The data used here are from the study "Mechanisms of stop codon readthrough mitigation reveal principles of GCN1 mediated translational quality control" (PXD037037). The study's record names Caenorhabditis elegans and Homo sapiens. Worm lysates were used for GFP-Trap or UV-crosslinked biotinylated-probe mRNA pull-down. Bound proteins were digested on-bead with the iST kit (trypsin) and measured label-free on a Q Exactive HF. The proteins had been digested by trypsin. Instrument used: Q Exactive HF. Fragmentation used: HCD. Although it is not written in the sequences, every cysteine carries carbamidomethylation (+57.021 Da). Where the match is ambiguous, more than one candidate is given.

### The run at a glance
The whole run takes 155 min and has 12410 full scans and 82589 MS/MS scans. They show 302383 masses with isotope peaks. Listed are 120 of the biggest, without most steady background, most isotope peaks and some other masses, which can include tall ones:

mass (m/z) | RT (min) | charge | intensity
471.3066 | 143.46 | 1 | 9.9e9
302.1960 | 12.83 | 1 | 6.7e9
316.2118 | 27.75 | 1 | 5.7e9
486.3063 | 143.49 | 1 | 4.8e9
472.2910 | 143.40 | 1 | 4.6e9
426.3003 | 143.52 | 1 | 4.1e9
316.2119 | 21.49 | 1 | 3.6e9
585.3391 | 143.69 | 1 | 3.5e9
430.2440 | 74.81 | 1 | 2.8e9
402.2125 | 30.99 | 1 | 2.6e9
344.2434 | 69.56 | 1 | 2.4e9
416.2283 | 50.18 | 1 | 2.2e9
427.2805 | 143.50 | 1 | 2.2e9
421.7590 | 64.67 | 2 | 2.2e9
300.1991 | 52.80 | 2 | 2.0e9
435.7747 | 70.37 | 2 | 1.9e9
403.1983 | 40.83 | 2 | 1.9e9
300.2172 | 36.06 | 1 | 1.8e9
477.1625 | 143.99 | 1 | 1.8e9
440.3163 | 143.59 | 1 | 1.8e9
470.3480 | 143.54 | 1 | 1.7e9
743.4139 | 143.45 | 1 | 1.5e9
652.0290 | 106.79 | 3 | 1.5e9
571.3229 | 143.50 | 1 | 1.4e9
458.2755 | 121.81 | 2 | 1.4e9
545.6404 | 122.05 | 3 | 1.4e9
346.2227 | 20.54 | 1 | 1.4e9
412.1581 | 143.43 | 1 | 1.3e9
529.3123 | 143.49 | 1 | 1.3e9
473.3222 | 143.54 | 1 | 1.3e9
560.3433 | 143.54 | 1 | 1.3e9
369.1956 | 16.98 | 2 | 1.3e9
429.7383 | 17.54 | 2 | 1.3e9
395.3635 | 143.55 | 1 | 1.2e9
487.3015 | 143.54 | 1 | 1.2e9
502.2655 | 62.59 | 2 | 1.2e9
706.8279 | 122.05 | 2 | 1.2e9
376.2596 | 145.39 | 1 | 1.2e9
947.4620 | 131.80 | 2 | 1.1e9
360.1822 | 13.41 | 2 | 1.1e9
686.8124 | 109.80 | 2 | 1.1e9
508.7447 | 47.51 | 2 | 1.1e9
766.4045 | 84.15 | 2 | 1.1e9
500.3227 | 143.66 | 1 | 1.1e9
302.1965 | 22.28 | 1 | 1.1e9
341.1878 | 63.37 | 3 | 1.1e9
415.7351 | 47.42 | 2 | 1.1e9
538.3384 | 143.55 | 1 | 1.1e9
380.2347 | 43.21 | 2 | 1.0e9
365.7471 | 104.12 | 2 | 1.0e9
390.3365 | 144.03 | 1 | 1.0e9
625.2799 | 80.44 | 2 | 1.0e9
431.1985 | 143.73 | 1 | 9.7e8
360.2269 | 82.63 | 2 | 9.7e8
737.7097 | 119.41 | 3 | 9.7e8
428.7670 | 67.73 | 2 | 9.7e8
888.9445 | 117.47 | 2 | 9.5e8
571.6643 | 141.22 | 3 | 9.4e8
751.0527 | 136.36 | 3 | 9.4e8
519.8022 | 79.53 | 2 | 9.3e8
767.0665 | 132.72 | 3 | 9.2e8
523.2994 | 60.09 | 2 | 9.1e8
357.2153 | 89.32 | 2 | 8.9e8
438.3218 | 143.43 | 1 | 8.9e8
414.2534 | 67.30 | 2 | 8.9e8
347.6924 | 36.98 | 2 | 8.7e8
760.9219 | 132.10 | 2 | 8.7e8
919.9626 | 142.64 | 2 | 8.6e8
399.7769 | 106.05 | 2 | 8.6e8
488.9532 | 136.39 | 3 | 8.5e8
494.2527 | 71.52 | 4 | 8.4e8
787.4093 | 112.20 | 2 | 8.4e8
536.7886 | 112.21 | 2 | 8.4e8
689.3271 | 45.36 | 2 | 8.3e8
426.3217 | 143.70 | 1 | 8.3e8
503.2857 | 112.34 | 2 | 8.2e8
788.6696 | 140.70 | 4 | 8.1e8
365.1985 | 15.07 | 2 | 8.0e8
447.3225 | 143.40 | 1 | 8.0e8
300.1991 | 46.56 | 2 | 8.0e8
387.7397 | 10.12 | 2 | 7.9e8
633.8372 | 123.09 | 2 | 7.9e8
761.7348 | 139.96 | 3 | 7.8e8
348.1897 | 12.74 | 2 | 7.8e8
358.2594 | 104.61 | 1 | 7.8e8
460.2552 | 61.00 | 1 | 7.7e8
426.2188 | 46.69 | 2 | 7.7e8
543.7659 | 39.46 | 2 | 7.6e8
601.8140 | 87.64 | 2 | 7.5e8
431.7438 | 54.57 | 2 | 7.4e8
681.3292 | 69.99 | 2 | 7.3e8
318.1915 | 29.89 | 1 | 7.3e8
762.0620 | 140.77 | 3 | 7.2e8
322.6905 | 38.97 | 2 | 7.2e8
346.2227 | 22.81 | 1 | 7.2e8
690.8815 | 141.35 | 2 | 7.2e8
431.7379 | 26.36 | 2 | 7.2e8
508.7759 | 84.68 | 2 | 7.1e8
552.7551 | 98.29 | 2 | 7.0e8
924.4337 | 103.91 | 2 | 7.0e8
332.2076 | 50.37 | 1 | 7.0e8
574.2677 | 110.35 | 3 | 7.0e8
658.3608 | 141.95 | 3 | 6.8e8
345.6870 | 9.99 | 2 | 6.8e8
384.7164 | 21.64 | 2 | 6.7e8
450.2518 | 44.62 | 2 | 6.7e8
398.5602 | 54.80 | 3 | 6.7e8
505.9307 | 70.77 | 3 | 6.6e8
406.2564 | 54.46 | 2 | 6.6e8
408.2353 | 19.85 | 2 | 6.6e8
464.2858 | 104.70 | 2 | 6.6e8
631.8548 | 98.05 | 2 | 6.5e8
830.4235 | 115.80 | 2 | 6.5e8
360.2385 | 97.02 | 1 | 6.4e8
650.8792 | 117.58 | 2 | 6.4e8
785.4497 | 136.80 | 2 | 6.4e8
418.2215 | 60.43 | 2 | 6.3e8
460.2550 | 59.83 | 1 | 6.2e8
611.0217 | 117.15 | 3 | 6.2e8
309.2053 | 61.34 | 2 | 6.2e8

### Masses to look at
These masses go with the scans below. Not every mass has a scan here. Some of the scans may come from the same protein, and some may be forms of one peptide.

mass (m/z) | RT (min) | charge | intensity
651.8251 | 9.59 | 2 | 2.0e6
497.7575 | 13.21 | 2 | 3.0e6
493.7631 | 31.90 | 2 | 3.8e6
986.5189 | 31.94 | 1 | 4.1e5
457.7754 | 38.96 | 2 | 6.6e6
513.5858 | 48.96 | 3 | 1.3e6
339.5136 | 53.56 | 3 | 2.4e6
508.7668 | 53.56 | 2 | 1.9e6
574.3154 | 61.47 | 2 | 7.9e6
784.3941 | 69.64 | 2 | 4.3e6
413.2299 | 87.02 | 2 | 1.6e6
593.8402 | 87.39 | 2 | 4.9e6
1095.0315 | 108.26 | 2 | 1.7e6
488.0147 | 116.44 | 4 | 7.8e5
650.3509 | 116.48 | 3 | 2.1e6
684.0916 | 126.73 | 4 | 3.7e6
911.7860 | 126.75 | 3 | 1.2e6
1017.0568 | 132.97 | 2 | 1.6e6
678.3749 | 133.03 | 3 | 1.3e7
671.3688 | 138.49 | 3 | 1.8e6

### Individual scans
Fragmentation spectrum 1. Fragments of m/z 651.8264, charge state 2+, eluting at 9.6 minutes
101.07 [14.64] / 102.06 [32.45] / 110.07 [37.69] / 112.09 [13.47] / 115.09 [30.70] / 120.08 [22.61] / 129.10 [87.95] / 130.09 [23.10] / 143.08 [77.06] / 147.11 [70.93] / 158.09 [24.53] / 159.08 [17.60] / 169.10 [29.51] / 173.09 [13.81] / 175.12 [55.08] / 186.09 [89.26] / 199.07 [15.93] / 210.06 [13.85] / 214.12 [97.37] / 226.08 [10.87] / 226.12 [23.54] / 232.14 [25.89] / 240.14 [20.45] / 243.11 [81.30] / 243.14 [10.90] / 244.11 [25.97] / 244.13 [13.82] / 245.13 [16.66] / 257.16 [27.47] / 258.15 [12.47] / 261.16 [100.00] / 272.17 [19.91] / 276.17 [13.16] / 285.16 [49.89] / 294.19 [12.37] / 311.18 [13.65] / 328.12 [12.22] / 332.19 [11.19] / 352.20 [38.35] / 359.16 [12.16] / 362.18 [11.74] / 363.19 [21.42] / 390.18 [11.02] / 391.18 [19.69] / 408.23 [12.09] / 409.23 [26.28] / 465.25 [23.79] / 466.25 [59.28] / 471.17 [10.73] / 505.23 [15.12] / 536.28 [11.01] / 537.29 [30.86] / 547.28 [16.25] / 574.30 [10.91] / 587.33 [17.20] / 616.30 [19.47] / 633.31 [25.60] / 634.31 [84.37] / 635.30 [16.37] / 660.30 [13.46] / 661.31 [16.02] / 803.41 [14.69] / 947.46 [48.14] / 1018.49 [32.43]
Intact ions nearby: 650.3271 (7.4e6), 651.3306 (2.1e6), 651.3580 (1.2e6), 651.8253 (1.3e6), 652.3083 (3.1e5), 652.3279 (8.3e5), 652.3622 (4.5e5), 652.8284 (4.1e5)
Peak assignments:
147.11: y1
332.19: y3
574.30: y5
947.46: y9
1018.49: y10
143.08: b2
214.12: b3
285.16: b4
129.10: y1-H2O
130.09: y1-NH3
257.16: y2-H2O
258.15: y2-NH3
115.09: a2
101.07: Q immonium
Proposed peptides:
- AAAAAGSTQNQGQK, probability 99%
Source protein: Translation initiation factor eIF2B subunit delta (eif-2bdelta, G5EFF9)

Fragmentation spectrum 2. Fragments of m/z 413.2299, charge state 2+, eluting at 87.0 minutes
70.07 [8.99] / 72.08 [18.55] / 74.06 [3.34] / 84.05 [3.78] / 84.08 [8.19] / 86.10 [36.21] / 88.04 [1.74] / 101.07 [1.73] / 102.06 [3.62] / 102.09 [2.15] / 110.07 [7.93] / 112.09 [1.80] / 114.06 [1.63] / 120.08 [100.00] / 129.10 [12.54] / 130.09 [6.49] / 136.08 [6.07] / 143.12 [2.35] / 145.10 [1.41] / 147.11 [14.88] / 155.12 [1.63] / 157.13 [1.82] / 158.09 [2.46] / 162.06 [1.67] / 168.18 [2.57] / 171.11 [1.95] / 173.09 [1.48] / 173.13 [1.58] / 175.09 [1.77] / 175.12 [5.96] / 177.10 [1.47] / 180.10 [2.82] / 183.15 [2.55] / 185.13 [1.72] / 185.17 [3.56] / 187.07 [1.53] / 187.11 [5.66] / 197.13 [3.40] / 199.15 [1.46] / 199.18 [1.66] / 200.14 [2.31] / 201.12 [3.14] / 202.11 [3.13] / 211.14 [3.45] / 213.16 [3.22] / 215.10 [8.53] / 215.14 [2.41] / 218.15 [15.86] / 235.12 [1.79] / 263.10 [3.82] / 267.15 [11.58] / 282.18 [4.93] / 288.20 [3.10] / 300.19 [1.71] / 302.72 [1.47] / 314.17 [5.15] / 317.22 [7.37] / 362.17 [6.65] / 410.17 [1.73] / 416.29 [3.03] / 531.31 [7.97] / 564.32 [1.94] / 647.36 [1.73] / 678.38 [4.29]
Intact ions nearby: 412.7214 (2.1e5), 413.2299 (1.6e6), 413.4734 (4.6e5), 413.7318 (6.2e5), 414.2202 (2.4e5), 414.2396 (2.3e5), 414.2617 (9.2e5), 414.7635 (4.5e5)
Peak assignments:
147.11: y1
218.15: y2
317.22: y3
416.29: y4
531.31: y5
678.38: y6
410.17: b3
129.10: y1-H2O
130.09: y1-NH3
200.14: y2-H2O
201.12: y2-NH3
300.19: y3-NH3
267.15: a2
143.12: internal VA-CO
171.11: internal VA
187.11: internal DV-CO
199.15: internal VV
215.10: internal DV
263.10: internal FD
314.17: internal DVV
362.17: internal FDV
72.08: V immonium
84.08: K-NH3 immonium
88.04: D immonium
120.08: F immonium
Proposed peptides:
- FFDVVAK, probability 99%
Source protein: Regulator of chromosome condensation (ran-3, Q18211)

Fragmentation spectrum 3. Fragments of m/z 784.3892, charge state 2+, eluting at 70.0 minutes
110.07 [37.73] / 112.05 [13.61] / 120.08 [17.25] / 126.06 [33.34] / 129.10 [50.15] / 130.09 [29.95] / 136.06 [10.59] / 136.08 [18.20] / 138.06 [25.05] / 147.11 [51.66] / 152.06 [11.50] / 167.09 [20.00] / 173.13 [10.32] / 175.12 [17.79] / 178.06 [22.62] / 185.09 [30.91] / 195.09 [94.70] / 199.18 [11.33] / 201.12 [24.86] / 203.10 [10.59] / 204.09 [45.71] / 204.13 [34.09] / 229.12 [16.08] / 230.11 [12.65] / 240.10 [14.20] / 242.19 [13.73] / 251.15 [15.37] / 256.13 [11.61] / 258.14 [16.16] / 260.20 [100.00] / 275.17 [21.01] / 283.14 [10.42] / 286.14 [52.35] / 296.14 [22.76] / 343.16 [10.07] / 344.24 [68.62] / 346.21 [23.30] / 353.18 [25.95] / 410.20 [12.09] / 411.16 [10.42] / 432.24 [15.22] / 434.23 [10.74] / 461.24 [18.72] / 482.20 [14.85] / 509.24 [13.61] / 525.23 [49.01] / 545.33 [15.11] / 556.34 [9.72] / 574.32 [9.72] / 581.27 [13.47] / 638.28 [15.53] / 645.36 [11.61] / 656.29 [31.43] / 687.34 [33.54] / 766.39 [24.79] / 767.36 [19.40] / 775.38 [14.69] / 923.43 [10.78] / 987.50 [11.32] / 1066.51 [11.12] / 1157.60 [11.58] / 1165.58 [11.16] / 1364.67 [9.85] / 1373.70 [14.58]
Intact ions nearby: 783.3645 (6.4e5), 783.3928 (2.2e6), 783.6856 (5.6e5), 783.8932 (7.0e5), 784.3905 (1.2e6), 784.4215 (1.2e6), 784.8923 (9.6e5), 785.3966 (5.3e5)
Peak assignments:
147.11: y1
204.13: y2
275.17: y3
346.21: y4
461.24: y5
574.32: y6
645.36: y7
987.50: y10
1373.70: y14
195.09: b2
296.14: b3
411.16: b4
482.20: b5
581.27: b6
923.43: b9
129.10: y1-H2O
130.09: y1-NH3
258.14: y3-NH3
167.09: a2
775.38: prec-H2O²⁺
286.14: internal DAV
343.16: internal NDI
110.07: H immonium
Proposed peptides:
- GHTDAVNDIAIDAAGK, probability 99%
Source protein: Lissencephaly-1 homolog (lis-1, Q9NDC9)

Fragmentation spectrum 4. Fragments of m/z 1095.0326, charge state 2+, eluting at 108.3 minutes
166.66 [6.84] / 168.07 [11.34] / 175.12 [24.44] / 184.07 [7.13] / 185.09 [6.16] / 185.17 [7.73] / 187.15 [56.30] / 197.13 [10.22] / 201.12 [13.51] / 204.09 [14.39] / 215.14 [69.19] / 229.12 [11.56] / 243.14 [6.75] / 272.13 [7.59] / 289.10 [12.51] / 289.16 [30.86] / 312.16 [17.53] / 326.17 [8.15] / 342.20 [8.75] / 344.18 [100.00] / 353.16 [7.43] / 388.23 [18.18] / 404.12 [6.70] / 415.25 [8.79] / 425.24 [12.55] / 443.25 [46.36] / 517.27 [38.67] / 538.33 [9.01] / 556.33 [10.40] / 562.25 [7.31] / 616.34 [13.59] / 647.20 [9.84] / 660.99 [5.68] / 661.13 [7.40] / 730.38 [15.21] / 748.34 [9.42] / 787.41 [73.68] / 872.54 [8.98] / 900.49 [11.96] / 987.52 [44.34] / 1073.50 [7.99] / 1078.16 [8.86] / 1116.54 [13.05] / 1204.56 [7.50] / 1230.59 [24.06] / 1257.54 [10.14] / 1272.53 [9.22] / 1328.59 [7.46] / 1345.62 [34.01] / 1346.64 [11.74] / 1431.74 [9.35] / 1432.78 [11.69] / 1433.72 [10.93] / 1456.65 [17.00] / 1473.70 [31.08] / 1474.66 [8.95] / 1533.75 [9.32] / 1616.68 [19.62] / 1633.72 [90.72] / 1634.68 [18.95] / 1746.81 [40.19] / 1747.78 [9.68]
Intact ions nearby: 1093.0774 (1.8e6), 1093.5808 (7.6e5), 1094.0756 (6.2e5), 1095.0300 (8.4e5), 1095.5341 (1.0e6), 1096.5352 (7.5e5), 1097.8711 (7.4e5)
Peak assignments:
175.12: y1
289.16: y2
388.23: y3
517.27: y4
616.34: y5
730.38: y6
787.41: y7
900.49: y8
987.52: y9
1230.59: y11
1345.62: y12
1473.70: y13
1633.72: y14
1746.81: y15
215.14: b2
344.18: b3
443.25: b4
556.33: b5
1073.50: b9
272.13: y2-NH3
1456.65: y13-NH3
1616.68: y14-NH3
197.13: b2-H2O
326.17: b3-H2O
425.24: b4-H2O
538.33: b5-H2O
1272.53: b11-NH3
187.15: a2
415.25: a4
201.12: internal SI
229.12: internal EV
243.14: internal IE
289.10: internal CQ
342.20: internal IEV
404.12: internal CQD
Proposed peptides:
- TIEVICQDNESIGNVEVNR, probability 99%
Source protein: Microtubule End Binding Protein (ebp-1, Q9GRZ1)

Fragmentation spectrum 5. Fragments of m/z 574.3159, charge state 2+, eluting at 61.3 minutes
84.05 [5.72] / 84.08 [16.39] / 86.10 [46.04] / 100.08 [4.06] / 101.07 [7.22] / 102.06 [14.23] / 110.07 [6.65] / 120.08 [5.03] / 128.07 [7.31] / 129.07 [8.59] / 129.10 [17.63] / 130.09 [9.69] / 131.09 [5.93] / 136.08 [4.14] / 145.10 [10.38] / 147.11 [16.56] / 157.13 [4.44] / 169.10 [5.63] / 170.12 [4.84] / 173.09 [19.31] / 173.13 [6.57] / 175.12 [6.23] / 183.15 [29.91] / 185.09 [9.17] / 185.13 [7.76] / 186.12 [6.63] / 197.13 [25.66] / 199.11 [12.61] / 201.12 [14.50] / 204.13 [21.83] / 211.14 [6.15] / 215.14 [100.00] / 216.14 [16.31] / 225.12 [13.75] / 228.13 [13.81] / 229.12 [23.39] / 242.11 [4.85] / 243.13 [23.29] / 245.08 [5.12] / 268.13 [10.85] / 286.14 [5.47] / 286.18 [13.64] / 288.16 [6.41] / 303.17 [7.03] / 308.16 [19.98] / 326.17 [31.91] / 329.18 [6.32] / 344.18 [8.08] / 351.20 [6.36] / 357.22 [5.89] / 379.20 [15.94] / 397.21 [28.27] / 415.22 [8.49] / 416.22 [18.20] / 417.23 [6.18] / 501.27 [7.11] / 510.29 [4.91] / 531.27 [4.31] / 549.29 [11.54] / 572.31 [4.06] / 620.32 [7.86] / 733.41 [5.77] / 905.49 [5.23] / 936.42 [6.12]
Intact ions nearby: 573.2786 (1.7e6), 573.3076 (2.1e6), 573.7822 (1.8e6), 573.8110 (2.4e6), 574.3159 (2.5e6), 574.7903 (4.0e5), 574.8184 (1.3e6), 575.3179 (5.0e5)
Peak assignments:
147.11: y1
549.29: y5
620.32: y6
344.18: b3
129.10: y1-H2O
130.09: y1-NH3
216.14: y2-H2O
417.23: y4-NH3
531.27: y5-H2O
326.17: b3-H2O
510.29: b5-H2O
84.05: E-H2O immonium
84.08: K-NH3 immonium
86.10: L/I immonium
102.06: E immonium
Proposed peptides:
- TELLAADSLSK, probability 60%
- TLELAADSLSK, probability 15%
Source protein: Diacylglycerol lipase-alpha (DAGLA, Q9Y4D2, Homo sapiens), if the peptide is right

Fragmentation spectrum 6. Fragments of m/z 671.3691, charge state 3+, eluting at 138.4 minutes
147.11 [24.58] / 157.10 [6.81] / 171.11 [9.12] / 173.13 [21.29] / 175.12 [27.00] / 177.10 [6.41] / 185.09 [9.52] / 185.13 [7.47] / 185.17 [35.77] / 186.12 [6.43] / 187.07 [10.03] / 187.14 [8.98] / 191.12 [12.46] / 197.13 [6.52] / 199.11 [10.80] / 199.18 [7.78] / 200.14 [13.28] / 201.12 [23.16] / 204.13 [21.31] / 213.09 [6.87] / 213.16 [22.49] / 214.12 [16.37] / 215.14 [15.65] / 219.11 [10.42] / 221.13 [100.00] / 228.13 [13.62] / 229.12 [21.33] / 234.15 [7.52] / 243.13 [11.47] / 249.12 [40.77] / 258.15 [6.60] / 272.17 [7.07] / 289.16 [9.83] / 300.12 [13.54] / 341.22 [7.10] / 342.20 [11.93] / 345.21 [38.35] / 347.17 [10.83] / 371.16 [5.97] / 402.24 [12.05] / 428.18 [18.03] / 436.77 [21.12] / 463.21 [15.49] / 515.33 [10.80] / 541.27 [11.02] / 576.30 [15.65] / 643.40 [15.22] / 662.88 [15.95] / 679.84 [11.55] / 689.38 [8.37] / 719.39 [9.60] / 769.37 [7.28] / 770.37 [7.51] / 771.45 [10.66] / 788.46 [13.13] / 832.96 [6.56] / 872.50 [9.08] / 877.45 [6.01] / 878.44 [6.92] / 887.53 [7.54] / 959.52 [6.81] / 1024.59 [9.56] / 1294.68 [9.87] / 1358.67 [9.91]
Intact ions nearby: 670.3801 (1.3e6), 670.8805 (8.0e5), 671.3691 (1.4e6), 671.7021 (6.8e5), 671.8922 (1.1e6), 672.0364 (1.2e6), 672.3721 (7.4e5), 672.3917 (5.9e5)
Peak assignments:
147.11: y1
204.13: y2
463.21: y5
576.30: y6
689.38: y7
788.46: y8
887.53: y9
1024.59: y10
719.39: y14²⁺
832.96: y16²⁺
249.12: b2
186.12: y2-H2O
221.13: a2
258.15: internal LGS
Proposed peptides:
- TFVNIEGVQHVVILGSDGK, probability 99%
Source protein: Regulator of chromosome condensation (ran-3, Q18211)

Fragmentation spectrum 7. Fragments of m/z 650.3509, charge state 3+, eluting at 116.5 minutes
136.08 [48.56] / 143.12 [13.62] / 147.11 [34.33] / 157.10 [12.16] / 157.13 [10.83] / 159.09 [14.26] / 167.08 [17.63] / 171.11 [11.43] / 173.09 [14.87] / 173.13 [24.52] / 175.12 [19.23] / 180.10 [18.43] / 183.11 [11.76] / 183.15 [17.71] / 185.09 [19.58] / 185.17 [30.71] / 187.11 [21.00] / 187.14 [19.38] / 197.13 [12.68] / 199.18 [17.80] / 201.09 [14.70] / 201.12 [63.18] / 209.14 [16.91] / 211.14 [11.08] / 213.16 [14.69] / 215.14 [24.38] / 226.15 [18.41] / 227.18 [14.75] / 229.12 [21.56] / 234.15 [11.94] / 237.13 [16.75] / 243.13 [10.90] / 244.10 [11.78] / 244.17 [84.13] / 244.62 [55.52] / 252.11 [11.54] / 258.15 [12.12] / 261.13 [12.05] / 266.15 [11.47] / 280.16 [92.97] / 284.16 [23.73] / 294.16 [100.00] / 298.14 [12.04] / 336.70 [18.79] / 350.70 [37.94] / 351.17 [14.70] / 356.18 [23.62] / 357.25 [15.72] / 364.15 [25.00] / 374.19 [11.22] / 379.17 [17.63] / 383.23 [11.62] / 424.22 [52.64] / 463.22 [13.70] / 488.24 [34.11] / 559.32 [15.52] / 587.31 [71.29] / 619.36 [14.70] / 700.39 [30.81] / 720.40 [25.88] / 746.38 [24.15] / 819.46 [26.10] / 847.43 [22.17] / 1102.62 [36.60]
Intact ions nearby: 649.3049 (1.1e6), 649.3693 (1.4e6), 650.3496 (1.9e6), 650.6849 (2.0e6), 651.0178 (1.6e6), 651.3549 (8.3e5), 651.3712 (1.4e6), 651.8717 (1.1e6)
Peak assignments:
147.11: y1
244.17: y2
357.25: y3
720.40: y6
819.46: y7
1102.62: y10
237.13: b2
374.19: b3
488.24: b4
244.62: b4²⁺
587.31: b5
294.16: b5²⁺
700.39: b6
350.70: b6²⁺
847.43: b7
424.22: b7²⁺
226.15: y2-H2O
356.18: b3-H2O
209.14: a2
157.10: internal PS-CO
167.08: internal PS-H2O
173.13: internal VT-CO
183.11: internal VT-H2O
183.15: internal LP-CO
185.09: internal PS
185.17: internal VI-CO
187.11: internal SV
201.12: internal VT
211.14: internal LP
213.16: internal VI
229.12: internal DL
252.11: internal HN
261.13: internal IM[+15.9949]
266.15: internal PSV-H2O
284.16: internal PSV
364.15: internal TFD
383.23: internal PSVV
463.22: internal VTFD
Proposed peptides:
- HVHNVIM[+15.9949]PSVVTFDLPK, probability 99%
Source protein: Translation initiation factor eIF2B subunit delta (eif-2bdelta, G5EFF9)

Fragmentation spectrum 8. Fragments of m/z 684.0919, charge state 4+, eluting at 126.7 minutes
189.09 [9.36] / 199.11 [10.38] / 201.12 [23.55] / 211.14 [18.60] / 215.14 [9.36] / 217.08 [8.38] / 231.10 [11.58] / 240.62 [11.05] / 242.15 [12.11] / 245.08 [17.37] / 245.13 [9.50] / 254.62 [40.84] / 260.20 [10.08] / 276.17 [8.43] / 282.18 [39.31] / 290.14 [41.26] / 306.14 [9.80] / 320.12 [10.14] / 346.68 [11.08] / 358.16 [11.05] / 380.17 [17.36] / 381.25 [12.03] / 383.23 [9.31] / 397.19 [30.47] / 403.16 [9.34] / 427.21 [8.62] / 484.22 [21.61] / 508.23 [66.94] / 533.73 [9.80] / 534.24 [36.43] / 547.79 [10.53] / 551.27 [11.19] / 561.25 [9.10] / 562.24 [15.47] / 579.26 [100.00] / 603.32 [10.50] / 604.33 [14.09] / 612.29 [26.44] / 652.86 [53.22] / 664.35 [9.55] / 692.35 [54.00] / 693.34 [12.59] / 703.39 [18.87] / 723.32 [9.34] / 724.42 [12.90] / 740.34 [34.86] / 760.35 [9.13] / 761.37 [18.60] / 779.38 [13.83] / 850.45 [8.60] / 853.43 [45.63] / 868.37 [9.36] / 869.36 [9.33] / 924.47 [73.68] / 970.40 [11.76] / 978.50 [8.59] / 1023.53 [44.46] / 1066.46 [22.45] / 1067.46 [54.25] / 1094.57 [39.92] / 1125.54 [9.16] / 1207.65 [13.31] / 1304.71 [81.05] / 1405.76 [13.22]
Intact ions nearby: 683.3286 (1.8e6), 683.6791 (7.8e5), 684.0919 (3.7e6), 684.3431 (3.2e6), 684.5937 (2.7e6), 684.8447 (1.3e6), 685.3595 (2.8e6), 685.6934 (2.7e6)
Peak assignments:
427.21: y3
484.22: y4
612.29: y5
740.34: y6
853.43: y7
924.47: y8
1023.53: y9
1094.57: y10
547.79: y10²⁺
1207.65: y11
604.33: y11²⁺
1304.71: y12
652.86: y12²⁺
1405.76: y13
703.39: y13²⁺
380.17: b4
508.23: b5
254.62: b5²⁺
579.26: b6
290.14: b6²⁺
692.35: b7
346.68: b7²⁺
779.38: b8
723.32: y6-NH3
561.25: b6-H2O
562.24: b6-NH3
761.37: b8-H2O
551.27: a6
664.35: a7
189.09: internal ST
199.11: internal TP
201.12: internal LS
211.14: internal PL
217.08: internal ED-CO
231.10: internal TE
242.15: internal LQ
245.08: internal ED
282.18: internal PLA
306.14: internal GFT
320.12: internal DGF
381.25: internal PLAV
383.23: internal TPLA
Proposed peptides:
- HGANQALSTEDGFTPLAVALQQGHDR, probability 99%
Source protein: AO13 ankyrin (unc-44, Q17343)

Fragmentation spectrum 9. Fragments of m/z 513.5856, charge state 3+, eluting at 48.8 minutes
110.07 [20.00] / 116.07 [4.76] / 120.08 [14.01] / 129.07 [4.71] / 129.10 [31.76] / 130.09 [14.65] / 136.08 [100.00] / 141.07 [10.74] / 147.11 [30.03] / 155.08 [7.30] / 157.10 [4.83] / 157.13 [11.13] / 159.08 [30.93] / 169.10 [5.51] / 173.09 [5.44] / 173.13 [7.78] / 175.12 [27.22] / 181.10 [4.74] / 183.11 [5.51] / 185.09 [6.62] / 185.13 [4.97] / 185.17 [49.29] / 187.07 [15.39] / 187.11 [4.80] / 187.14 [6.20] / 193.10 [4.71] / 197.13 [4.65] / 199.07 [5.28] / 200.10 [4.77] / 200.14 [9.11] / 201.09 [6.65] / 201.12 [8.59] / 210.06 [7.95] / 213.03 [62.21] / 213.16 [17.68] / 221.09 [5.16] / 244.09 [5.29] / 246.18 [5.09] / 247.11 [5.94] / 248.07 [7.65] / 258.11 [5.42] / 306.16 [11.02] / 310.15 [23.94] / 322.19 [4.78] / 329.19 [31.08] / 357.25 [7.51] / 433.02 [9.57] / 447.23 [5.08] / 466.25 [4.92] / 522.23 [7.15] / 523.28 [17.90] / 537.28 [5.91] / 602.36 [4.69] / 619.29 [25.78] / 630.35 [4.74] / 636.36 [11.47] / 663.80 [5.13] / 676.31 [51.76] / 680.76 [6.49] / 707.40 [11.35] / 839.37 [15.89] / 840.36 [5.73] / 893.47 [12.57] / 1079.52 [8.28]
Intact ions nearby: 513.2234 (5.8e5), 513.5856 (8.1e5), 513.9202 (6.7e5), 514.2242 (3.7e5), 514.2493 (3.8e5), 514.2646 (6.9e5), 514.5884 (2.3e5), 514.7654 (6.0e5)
Peak assignments:
175.12: y1
329.19: y3
466.25: y4
523.28: y5
636.36: y6
707.40: y7
893.47: y9
447.23: y9²⁺
1079.52: y11
663.80: y13²⁺
213.16: b2
185.17: a2
244.09: internal GEG
258.11: internal GEA
110.07: H immonium
Proposed peptides:
- VLSCGEGEALGHPGR, probability 99%
Source protein: Regulator of chromosome condensation (ran-3, Q18211)

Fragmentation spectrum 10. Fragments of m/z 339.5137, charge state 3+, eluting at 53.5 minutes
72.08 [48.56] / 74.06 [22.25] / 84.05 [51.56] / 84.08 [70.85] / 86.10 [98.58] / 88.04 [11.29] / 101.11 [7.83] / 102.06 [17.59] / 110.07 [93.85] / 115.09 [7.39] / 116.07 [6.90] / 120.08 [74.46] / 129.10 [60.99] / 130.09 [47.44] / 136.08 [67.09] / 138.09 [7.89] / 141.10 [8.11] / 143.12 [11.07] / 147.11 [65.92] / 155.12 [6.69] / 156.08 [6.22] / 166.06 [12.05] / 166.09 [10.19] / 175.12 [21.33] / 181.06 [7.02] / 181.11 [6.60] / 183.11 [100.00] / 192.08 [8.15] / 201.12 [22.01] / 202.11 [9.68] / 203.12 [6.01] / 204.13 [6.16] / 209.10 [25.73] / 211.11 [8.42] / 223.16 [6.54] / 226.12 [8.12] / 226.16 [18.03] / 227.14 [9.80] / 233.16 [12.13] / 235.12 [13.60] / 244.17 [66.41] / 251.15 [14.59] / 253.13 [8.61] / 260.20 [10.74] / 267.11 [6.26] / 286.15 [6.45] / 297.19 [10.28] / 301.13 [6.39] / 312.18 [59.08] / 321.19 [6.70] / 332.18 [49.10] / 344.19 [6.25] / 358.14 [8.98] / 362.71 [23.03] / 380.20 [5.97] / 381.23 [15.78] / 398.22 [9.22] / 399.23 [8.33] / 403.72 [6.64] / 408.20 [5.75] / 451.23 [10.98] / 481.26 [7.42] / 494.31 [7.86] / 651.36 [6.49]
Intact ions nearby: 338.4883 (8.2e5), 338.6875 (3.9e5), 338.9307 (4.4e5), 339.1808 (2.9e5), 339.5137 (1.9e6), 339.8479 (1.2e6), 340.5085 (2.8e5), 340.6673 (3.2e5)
Peak assignments:
147.11: y1
74.06: y1²⁺
244.17: y2
381.23: y3
494.31: y4
321.19: y5²⁺
129.10: y1-H2O
130.09: y1-NH3
226.16: y2-H2O
227.14: y2-NH3
211.11: b2-H2O
358.14: b3-H2O
102.06: a1
201.12: a2
223.16: internal LH-CO
235.12: internal HP
251.15: internal LH
398.22: internal FLH
408.20: internal M[+15.9949]FL
72.08: V immonium
84.05: E-H2O immonium
84.08: K-NH3 immonium
86.10: L/I immonium
101.11: K immonium
110.07: H immonium
120.08: F immonium
Proposed peptides:
- EVM[+15.9949]FLHPK, probability 99%
Source protein: Methylmalonyl-CoA epimerase, mitochondrial (mce-1, G5EEG4)

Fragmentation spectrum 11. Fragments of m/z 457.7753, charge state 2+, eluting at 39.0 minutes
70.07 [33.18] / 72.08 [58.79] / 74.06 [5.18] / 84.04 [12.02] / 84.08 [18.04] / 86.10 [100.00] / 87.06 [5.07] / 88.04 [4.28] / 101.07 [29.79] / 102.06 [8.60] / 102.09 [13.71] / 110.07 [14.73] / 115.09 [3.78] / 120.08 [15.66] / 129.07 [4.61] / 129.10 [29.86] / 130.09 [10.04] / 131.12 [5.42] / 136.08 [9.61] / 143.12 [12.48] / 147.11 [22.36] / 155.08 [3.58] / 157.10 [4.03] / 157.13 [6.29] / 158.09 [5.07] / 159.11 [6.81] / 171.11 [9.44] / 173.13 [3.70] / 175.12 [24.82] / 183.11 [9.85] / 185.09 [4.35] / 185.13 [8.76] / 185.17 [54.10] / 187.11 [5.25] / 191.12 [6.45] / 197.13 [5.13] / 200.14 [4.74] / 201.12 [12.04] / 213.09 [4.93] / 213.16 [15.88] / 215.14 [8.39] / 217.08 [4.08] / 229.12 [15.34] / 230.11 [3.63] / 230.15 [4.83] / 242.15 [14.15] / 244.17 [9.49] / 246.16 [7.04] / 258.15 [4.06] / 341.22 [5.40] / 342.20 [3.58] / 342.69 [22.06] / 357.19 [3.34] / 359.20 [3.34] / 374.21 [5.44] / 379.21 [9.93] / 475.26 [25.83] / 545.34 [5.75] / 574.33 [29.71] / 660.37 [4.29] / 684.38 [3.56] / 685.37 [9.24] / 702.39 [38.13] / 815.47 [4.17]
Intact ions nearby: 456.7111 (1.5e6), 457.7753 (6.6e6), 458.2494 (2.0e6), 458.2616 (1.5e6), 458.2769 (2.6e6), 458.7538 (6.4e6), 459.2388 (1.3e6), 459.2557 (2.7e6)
Peak assignments:
175.12: y1
246.16: y2
374.21: y3
475.26: y4
574.33: y5
702.39: y6
815.47: y7
213.16: b2
341.22: b3
158.09: y1-NH3
357.19: y3-NH3
684.38: y6-H2O
685.37: y6-NH3
342.69: y6-H2O²⁺
185.17: a2
173.13: internal VT-CO
183.11: internal VT-H2O
201.12: internal VT
230.11: internal TQ
242.15: internal LQ
72.08: V immonium
74.06: T immonium
84.04: Q-NH3 immonium
86.10: L/I immonium
101.07: Q immonium
Proposed peptides:
- VLQVTQAR, probability 99%
Source protein: VWFA domain-containing protein (CELE_T14B4.3, Q22482)

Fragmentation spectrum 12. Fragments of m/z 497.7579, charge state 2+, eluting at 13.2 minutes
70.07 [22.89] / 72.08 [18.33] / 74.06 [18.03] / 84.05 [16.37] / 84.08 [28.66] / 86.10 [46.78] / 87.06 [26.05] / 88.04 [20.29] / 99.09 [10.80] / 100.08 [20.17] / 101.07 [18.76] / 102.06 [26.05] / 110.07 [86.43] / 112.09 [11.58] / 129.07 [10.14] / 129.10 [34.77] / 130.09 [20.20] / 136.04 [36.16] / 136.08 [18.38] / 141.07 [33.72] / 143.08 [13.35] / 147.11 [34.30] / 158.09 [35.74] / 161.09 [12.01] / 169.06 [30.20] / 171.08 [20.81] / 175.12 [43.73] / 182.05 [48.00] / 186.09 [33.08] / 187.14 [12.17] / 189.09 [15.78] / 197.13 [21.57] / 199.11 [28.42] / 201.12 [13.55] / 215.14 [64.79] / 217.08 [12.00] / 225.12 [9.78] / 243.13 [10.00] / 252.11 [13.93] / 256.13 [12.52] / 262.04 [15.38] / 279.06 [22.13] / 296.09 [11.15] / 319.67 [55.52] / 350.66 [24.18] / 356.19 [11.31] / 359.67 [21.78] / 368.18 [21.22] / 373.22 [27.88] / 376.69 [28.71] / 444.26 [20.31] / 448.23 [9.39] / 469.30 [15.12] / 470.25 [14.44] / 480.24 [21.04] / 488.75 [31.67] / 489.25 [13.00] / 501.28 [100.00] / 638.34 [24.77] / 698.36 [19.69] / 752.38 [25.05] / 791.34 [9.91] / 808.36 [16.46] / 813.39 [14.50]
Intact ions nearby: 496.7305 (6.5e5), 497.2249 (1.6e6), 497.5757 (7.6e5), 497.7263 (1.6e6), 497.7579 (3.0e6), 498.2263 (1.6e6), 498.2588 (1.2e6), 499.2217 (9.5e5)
Peak assignments:
175.12: y1
373.22: y3
444.26: y4
501.28: y5
638.34: y6
319.67: y6²⁺
752.38: y7
376.69: y7²⁺
243.13: b2
158.09: y1-NH3
356.19: y3-NH3
368.18: y7-NH3²⁺
225.12: b2-H2O
102.06: a1
215.14: a2
488.75: prec-H2O²⁺
489.25: prec-NH3²⁺
101.07: internal GA-CO
129.07: internal GA
199.11: internal PT
252.11: internal NH
70.07: P immonium
74.06: T immonium
84.05: E-H2O immonium
86.10: L/I immonium
87.06: N immonium
110.07: H immonium
112.09: R-NH3 immonium
Proposed peptides:
- EINHGAPTR, probability 99%
Source protein: Lissencephaly-1 homolog (lis-1, Q9NDC9)

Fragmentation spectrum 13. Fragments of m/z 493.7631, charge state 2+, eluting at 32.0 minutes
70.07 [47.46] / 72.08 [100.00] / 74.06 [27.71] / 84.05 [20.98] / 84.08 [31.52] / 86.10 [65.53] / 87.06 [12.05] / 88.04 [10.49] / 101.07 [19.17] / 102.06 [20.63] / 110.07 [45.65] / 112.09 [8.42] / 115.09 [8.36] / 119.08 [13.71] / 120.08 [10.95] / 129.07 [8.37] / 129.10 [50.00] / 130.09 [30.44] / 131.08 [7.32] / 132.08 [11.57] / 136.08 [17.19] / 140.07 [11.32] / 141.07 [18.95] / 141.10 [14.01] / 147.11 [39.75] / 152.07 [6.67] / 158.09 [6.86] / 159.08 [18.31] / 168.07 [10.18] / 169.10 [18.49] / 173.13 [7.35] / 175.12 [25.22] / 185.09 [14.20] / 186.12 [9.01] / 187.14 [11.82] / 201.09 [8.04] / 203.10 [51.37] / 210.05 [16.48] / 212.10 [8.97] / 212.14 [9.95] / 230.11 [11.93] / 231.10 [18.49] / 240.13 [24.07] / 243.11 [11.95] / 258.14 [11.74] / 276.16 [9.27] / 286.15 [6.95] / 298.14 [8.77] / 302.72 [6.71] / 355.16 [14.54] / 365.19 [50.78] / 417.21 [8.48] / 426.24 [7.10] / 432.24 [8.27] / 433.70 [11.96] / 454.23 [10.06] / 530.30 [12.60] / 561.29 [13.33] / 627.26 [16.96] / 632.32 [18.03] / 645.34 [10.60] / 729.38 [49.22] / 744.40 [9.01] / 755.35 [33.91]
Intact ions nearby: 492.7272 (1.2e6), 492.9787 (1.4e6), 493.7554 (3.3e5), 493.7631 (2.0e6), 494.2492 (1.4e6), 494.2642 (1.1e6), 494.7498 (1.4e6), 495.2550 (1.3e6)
Peak assignments:
147.11: y1
276.16: y2
432.24: y4
561.29: y5
632.32: y6
729.38: y7
365.19: y7²⁺
159.08: b2
258.14: b3
426.24: b5
129.10: y1-H2O
130.09: y1-NH3
141.07: b2-H2O
240.13: b3-H2O
131.08: a2
298.14: internal PAE
355.16: internal PAEG
454.23: internal PAEGV
70.07: P immonium
72.08: V immonium
74.06: T immonium
84.05: E-H2O immonium
84.08: K-NH3 immonium
102.06: E immonium
Proposed peptides:
- GTVPAEGVEK, probability 99%
Source protein: Regulator of chromosome condensation (ran-3, Q18211)

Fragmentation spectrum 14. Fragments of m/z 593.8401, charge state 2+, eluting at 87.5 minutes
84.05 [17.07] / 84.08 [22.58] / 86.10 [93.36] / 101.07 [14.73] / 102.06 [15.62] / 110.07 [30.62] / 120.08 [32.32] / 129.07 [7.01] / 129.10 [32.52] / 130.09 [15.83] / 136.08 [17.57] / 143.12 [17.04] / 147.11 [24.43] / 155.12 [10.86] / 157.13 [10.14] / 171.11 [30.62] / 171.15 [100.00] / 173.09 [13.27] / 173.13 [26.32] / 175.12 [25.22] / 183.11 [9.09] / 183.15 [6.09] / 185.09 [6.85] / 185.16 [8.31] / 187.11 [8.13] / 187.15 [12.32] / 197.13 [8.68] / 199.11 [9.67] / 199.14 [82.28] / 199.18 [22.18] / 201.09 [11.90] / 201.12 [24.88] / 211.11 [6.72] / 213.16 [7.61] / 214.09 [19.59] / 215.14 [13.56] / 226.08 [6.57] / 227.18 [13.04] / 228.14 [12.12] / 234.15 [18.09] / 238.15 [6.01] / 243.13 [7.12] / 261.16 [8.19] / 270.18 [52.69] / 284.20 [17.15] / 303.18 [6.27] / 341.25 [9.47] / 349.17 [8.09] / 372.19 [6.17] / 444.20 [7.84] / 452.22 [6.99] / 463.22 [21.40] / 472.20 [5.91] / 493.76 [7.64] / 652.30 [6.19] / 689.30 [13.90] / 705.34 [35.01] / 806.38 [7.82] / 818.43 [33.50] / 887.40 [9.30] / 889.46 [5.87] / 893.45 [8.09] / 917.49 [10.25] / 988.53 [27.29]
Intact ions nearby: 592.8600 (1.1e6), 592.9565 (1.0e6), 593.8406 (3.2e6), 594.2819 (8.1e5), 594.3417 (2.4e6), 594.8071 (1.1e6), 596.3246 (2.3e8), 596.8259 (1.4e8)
Peak assignments:
147.11: y1
234.15: y2
349.17: y3
463.22: y4
705.34: y6
818.43: y7
917.49: y8
988.53: y9
199.14: b2
270.18: b3
129.10: y1-H2O
130.09: y1-NH3
171.15: a2
143.12: internal VA-CO
171.11: internal VA
185.16: internal VL-CO
199.18: internal LL-CO
213.16: internal VL
215.14: internal LE-CO
227.18: internal LL
243.13: internal LE
284.20: internal AVL
472.20: internal LEND
84.05: E-H2O immonium
84.08: K-NH3 immonium
86.10: L/I immonium
102.06: E immonium
Proposed peptides:
- VVAVLLENDSK, probability 99%
Source protein: AO13 ankyrin (unc-44, Q17343)

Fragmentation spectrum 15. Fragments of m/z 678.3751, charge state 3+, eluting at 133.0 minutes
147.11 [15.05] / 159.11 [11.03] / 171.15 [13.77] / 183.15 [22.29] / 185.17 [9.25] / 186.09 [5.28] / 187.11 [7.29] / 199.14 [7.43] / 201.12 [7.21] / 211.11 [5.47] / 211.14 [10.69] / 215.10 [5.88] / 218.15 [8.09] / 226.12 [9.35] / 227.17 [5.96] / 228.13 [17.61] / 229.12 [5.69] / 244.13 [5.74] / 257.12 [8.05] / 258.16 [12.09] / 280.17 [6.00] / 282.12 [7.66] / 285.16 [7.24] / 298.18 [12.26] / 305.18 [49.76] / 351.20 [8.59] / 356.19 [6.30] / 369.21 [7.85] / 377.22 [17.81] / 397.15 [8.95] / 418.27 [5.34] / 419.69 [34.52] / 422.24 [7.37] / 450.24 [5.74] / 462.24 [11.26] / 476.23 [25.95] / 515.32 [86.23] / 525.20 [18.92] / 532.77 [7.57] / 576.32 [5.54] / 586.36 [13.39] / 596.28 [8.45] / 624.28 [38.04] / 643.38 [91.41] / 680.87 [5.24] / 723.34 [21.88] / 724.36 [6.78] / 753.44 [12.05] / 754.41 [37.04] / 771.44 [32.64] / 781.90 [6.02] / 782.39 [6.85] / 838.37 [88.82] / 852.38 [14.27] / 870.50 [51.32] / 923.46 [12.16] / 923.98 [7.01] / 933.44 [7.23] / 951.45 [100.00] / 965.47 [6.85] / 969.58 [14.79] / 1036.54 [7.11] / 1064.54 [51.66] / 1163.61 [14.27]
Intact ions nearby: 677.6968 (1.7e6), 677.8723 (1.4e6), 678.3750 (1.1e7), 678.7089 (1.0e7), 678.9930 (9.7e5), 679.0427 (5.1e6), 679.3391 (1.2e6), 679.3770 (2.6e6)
Peak assignments:
147.11: y1
218.15: y2
305.18: y3
418.27: y4
515.32: y5
258.16: y5²⁺
586.36: y6
643.38: y7
771.44: y8
870.50: y9
969.58: y10
282.12: b3
397.15: b4
525.20: b5
624.28: b6
723.34: b7
838.37: b8
419.69: b8²⁺
951.45: b9
476.23: b9²⁺
1064.54: b10
532.77: b10²⁺
1163.61: b11
201.12: y2-NH3
754.41: y8-NH3
377.22: y8-H2O²⁺
933.44: b9-H2O
596.28: a6
923.46: a9
1036.54: a10
171.15: internal VV-CO
183.15: internal PI-CO
186.09: internal QG
187.11: internal VD-CO
199.14: internal VV
211.14: internal PI
215.10: internal VD
226.12: internal GAP
227.17: internal LL
228.13: internal QV
229.12: internal DL
257.12: internal QGA
280.17: internal PIS-H2O
285.16: internal VQG
298.18: internal PIS
356.19: internal VQGA
369.21: internal APIS
Proposed peptides:
- SGHDQVVDLLVVQGAPISAK, probability 99%
Source protein: AO13 ankyrin (unc-44, Q17343)

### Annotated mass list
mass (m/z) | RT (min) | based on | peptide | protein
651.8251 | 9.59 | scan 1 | AAAAAGSTQNQGQK | eif-2bdelta
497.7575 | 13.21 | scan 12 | EINHGAPTR | lis-1
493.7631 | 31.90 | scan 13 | GTVPAEGVEK | ran-3
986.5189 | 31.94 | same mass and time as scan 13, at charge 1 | GTVPAEGVEK | ran-3
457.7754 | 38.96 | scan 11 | VLQVTQAR | VWFA domain-containing protein (Q22482)
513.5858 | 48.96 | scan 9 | VLSCGEGEALGHPGR | ran-3
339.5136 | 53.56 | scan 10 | EVM[+15.9949]FLHPK | mce-1
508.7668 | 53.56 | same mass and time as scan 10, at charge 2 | EVM[+15.9949]FLHPK | mce-1
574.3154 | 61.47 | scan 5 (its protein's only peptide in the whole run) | TELLAADSLSK (uncertain) | DAGLA, if the peptide is right (rests on one peptide)
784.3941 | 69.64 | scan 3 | GHTDAVNDIAIDAAGK | lis-1
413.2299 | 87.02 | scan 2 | FFDVVAK | ran-3
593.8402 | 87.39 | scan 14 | VVAVLLENDSK | unc-44
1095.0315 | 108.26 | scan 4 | TIEVICQDNESIGNVEVNR | ebp-1
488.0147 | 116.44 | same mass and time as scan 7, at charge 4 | HVHNVIM[+15.9949]PSVVTFDLPK | eif-2bdelta
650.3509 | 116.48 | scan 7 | HVHNVIM[+15.9949]PSVVTFDLPK | eif-2bdelta
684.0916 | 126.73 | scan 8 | HGANQALSTEDGFTPLAVALQQGHDR | unc-44
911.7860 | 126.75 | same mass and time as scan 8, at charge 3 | HGANQALSTEDGFTPLAVALQQGHDR | unc-44
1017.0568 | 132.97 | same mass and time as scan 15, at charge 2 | SGHDQVVDLLVVQGAPISAK | unc-44
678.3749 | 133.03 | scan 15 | SGHDQVVDLLVVQGAPISAK | unc-44
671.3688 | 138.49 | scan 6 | TFVNIEGVQHVVILGSDGK | ran-3

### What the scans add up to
- Scans 1 and 7: 2 peptides of Translation initiation factor eIF2B subunit delta (eif-2bdelta, G5EFF9). These scans cover residues 95-108 and 175-191 of its 529 residues.
- Scans 2, 6, 9 and 13: 4 peptides of Regulator of chromosome condensation (ran-3, Q18211). These scans cover residues 154-168, 215-224, 366-372 and 436-454 of its 569 residues.
- Scans 3 and 12: 2 peptides of Lissencephaly-1 homolog (lis-1, Q9NDC9). These scans cover residues 76-84 and 146-161 of its 404 residues.
- Scans 8, 14 and 15: 3 peptides of AO13 ankyrin (unc-44, Q17343). These scans cover residues 154-190 and 303-322 of its 6994 residues.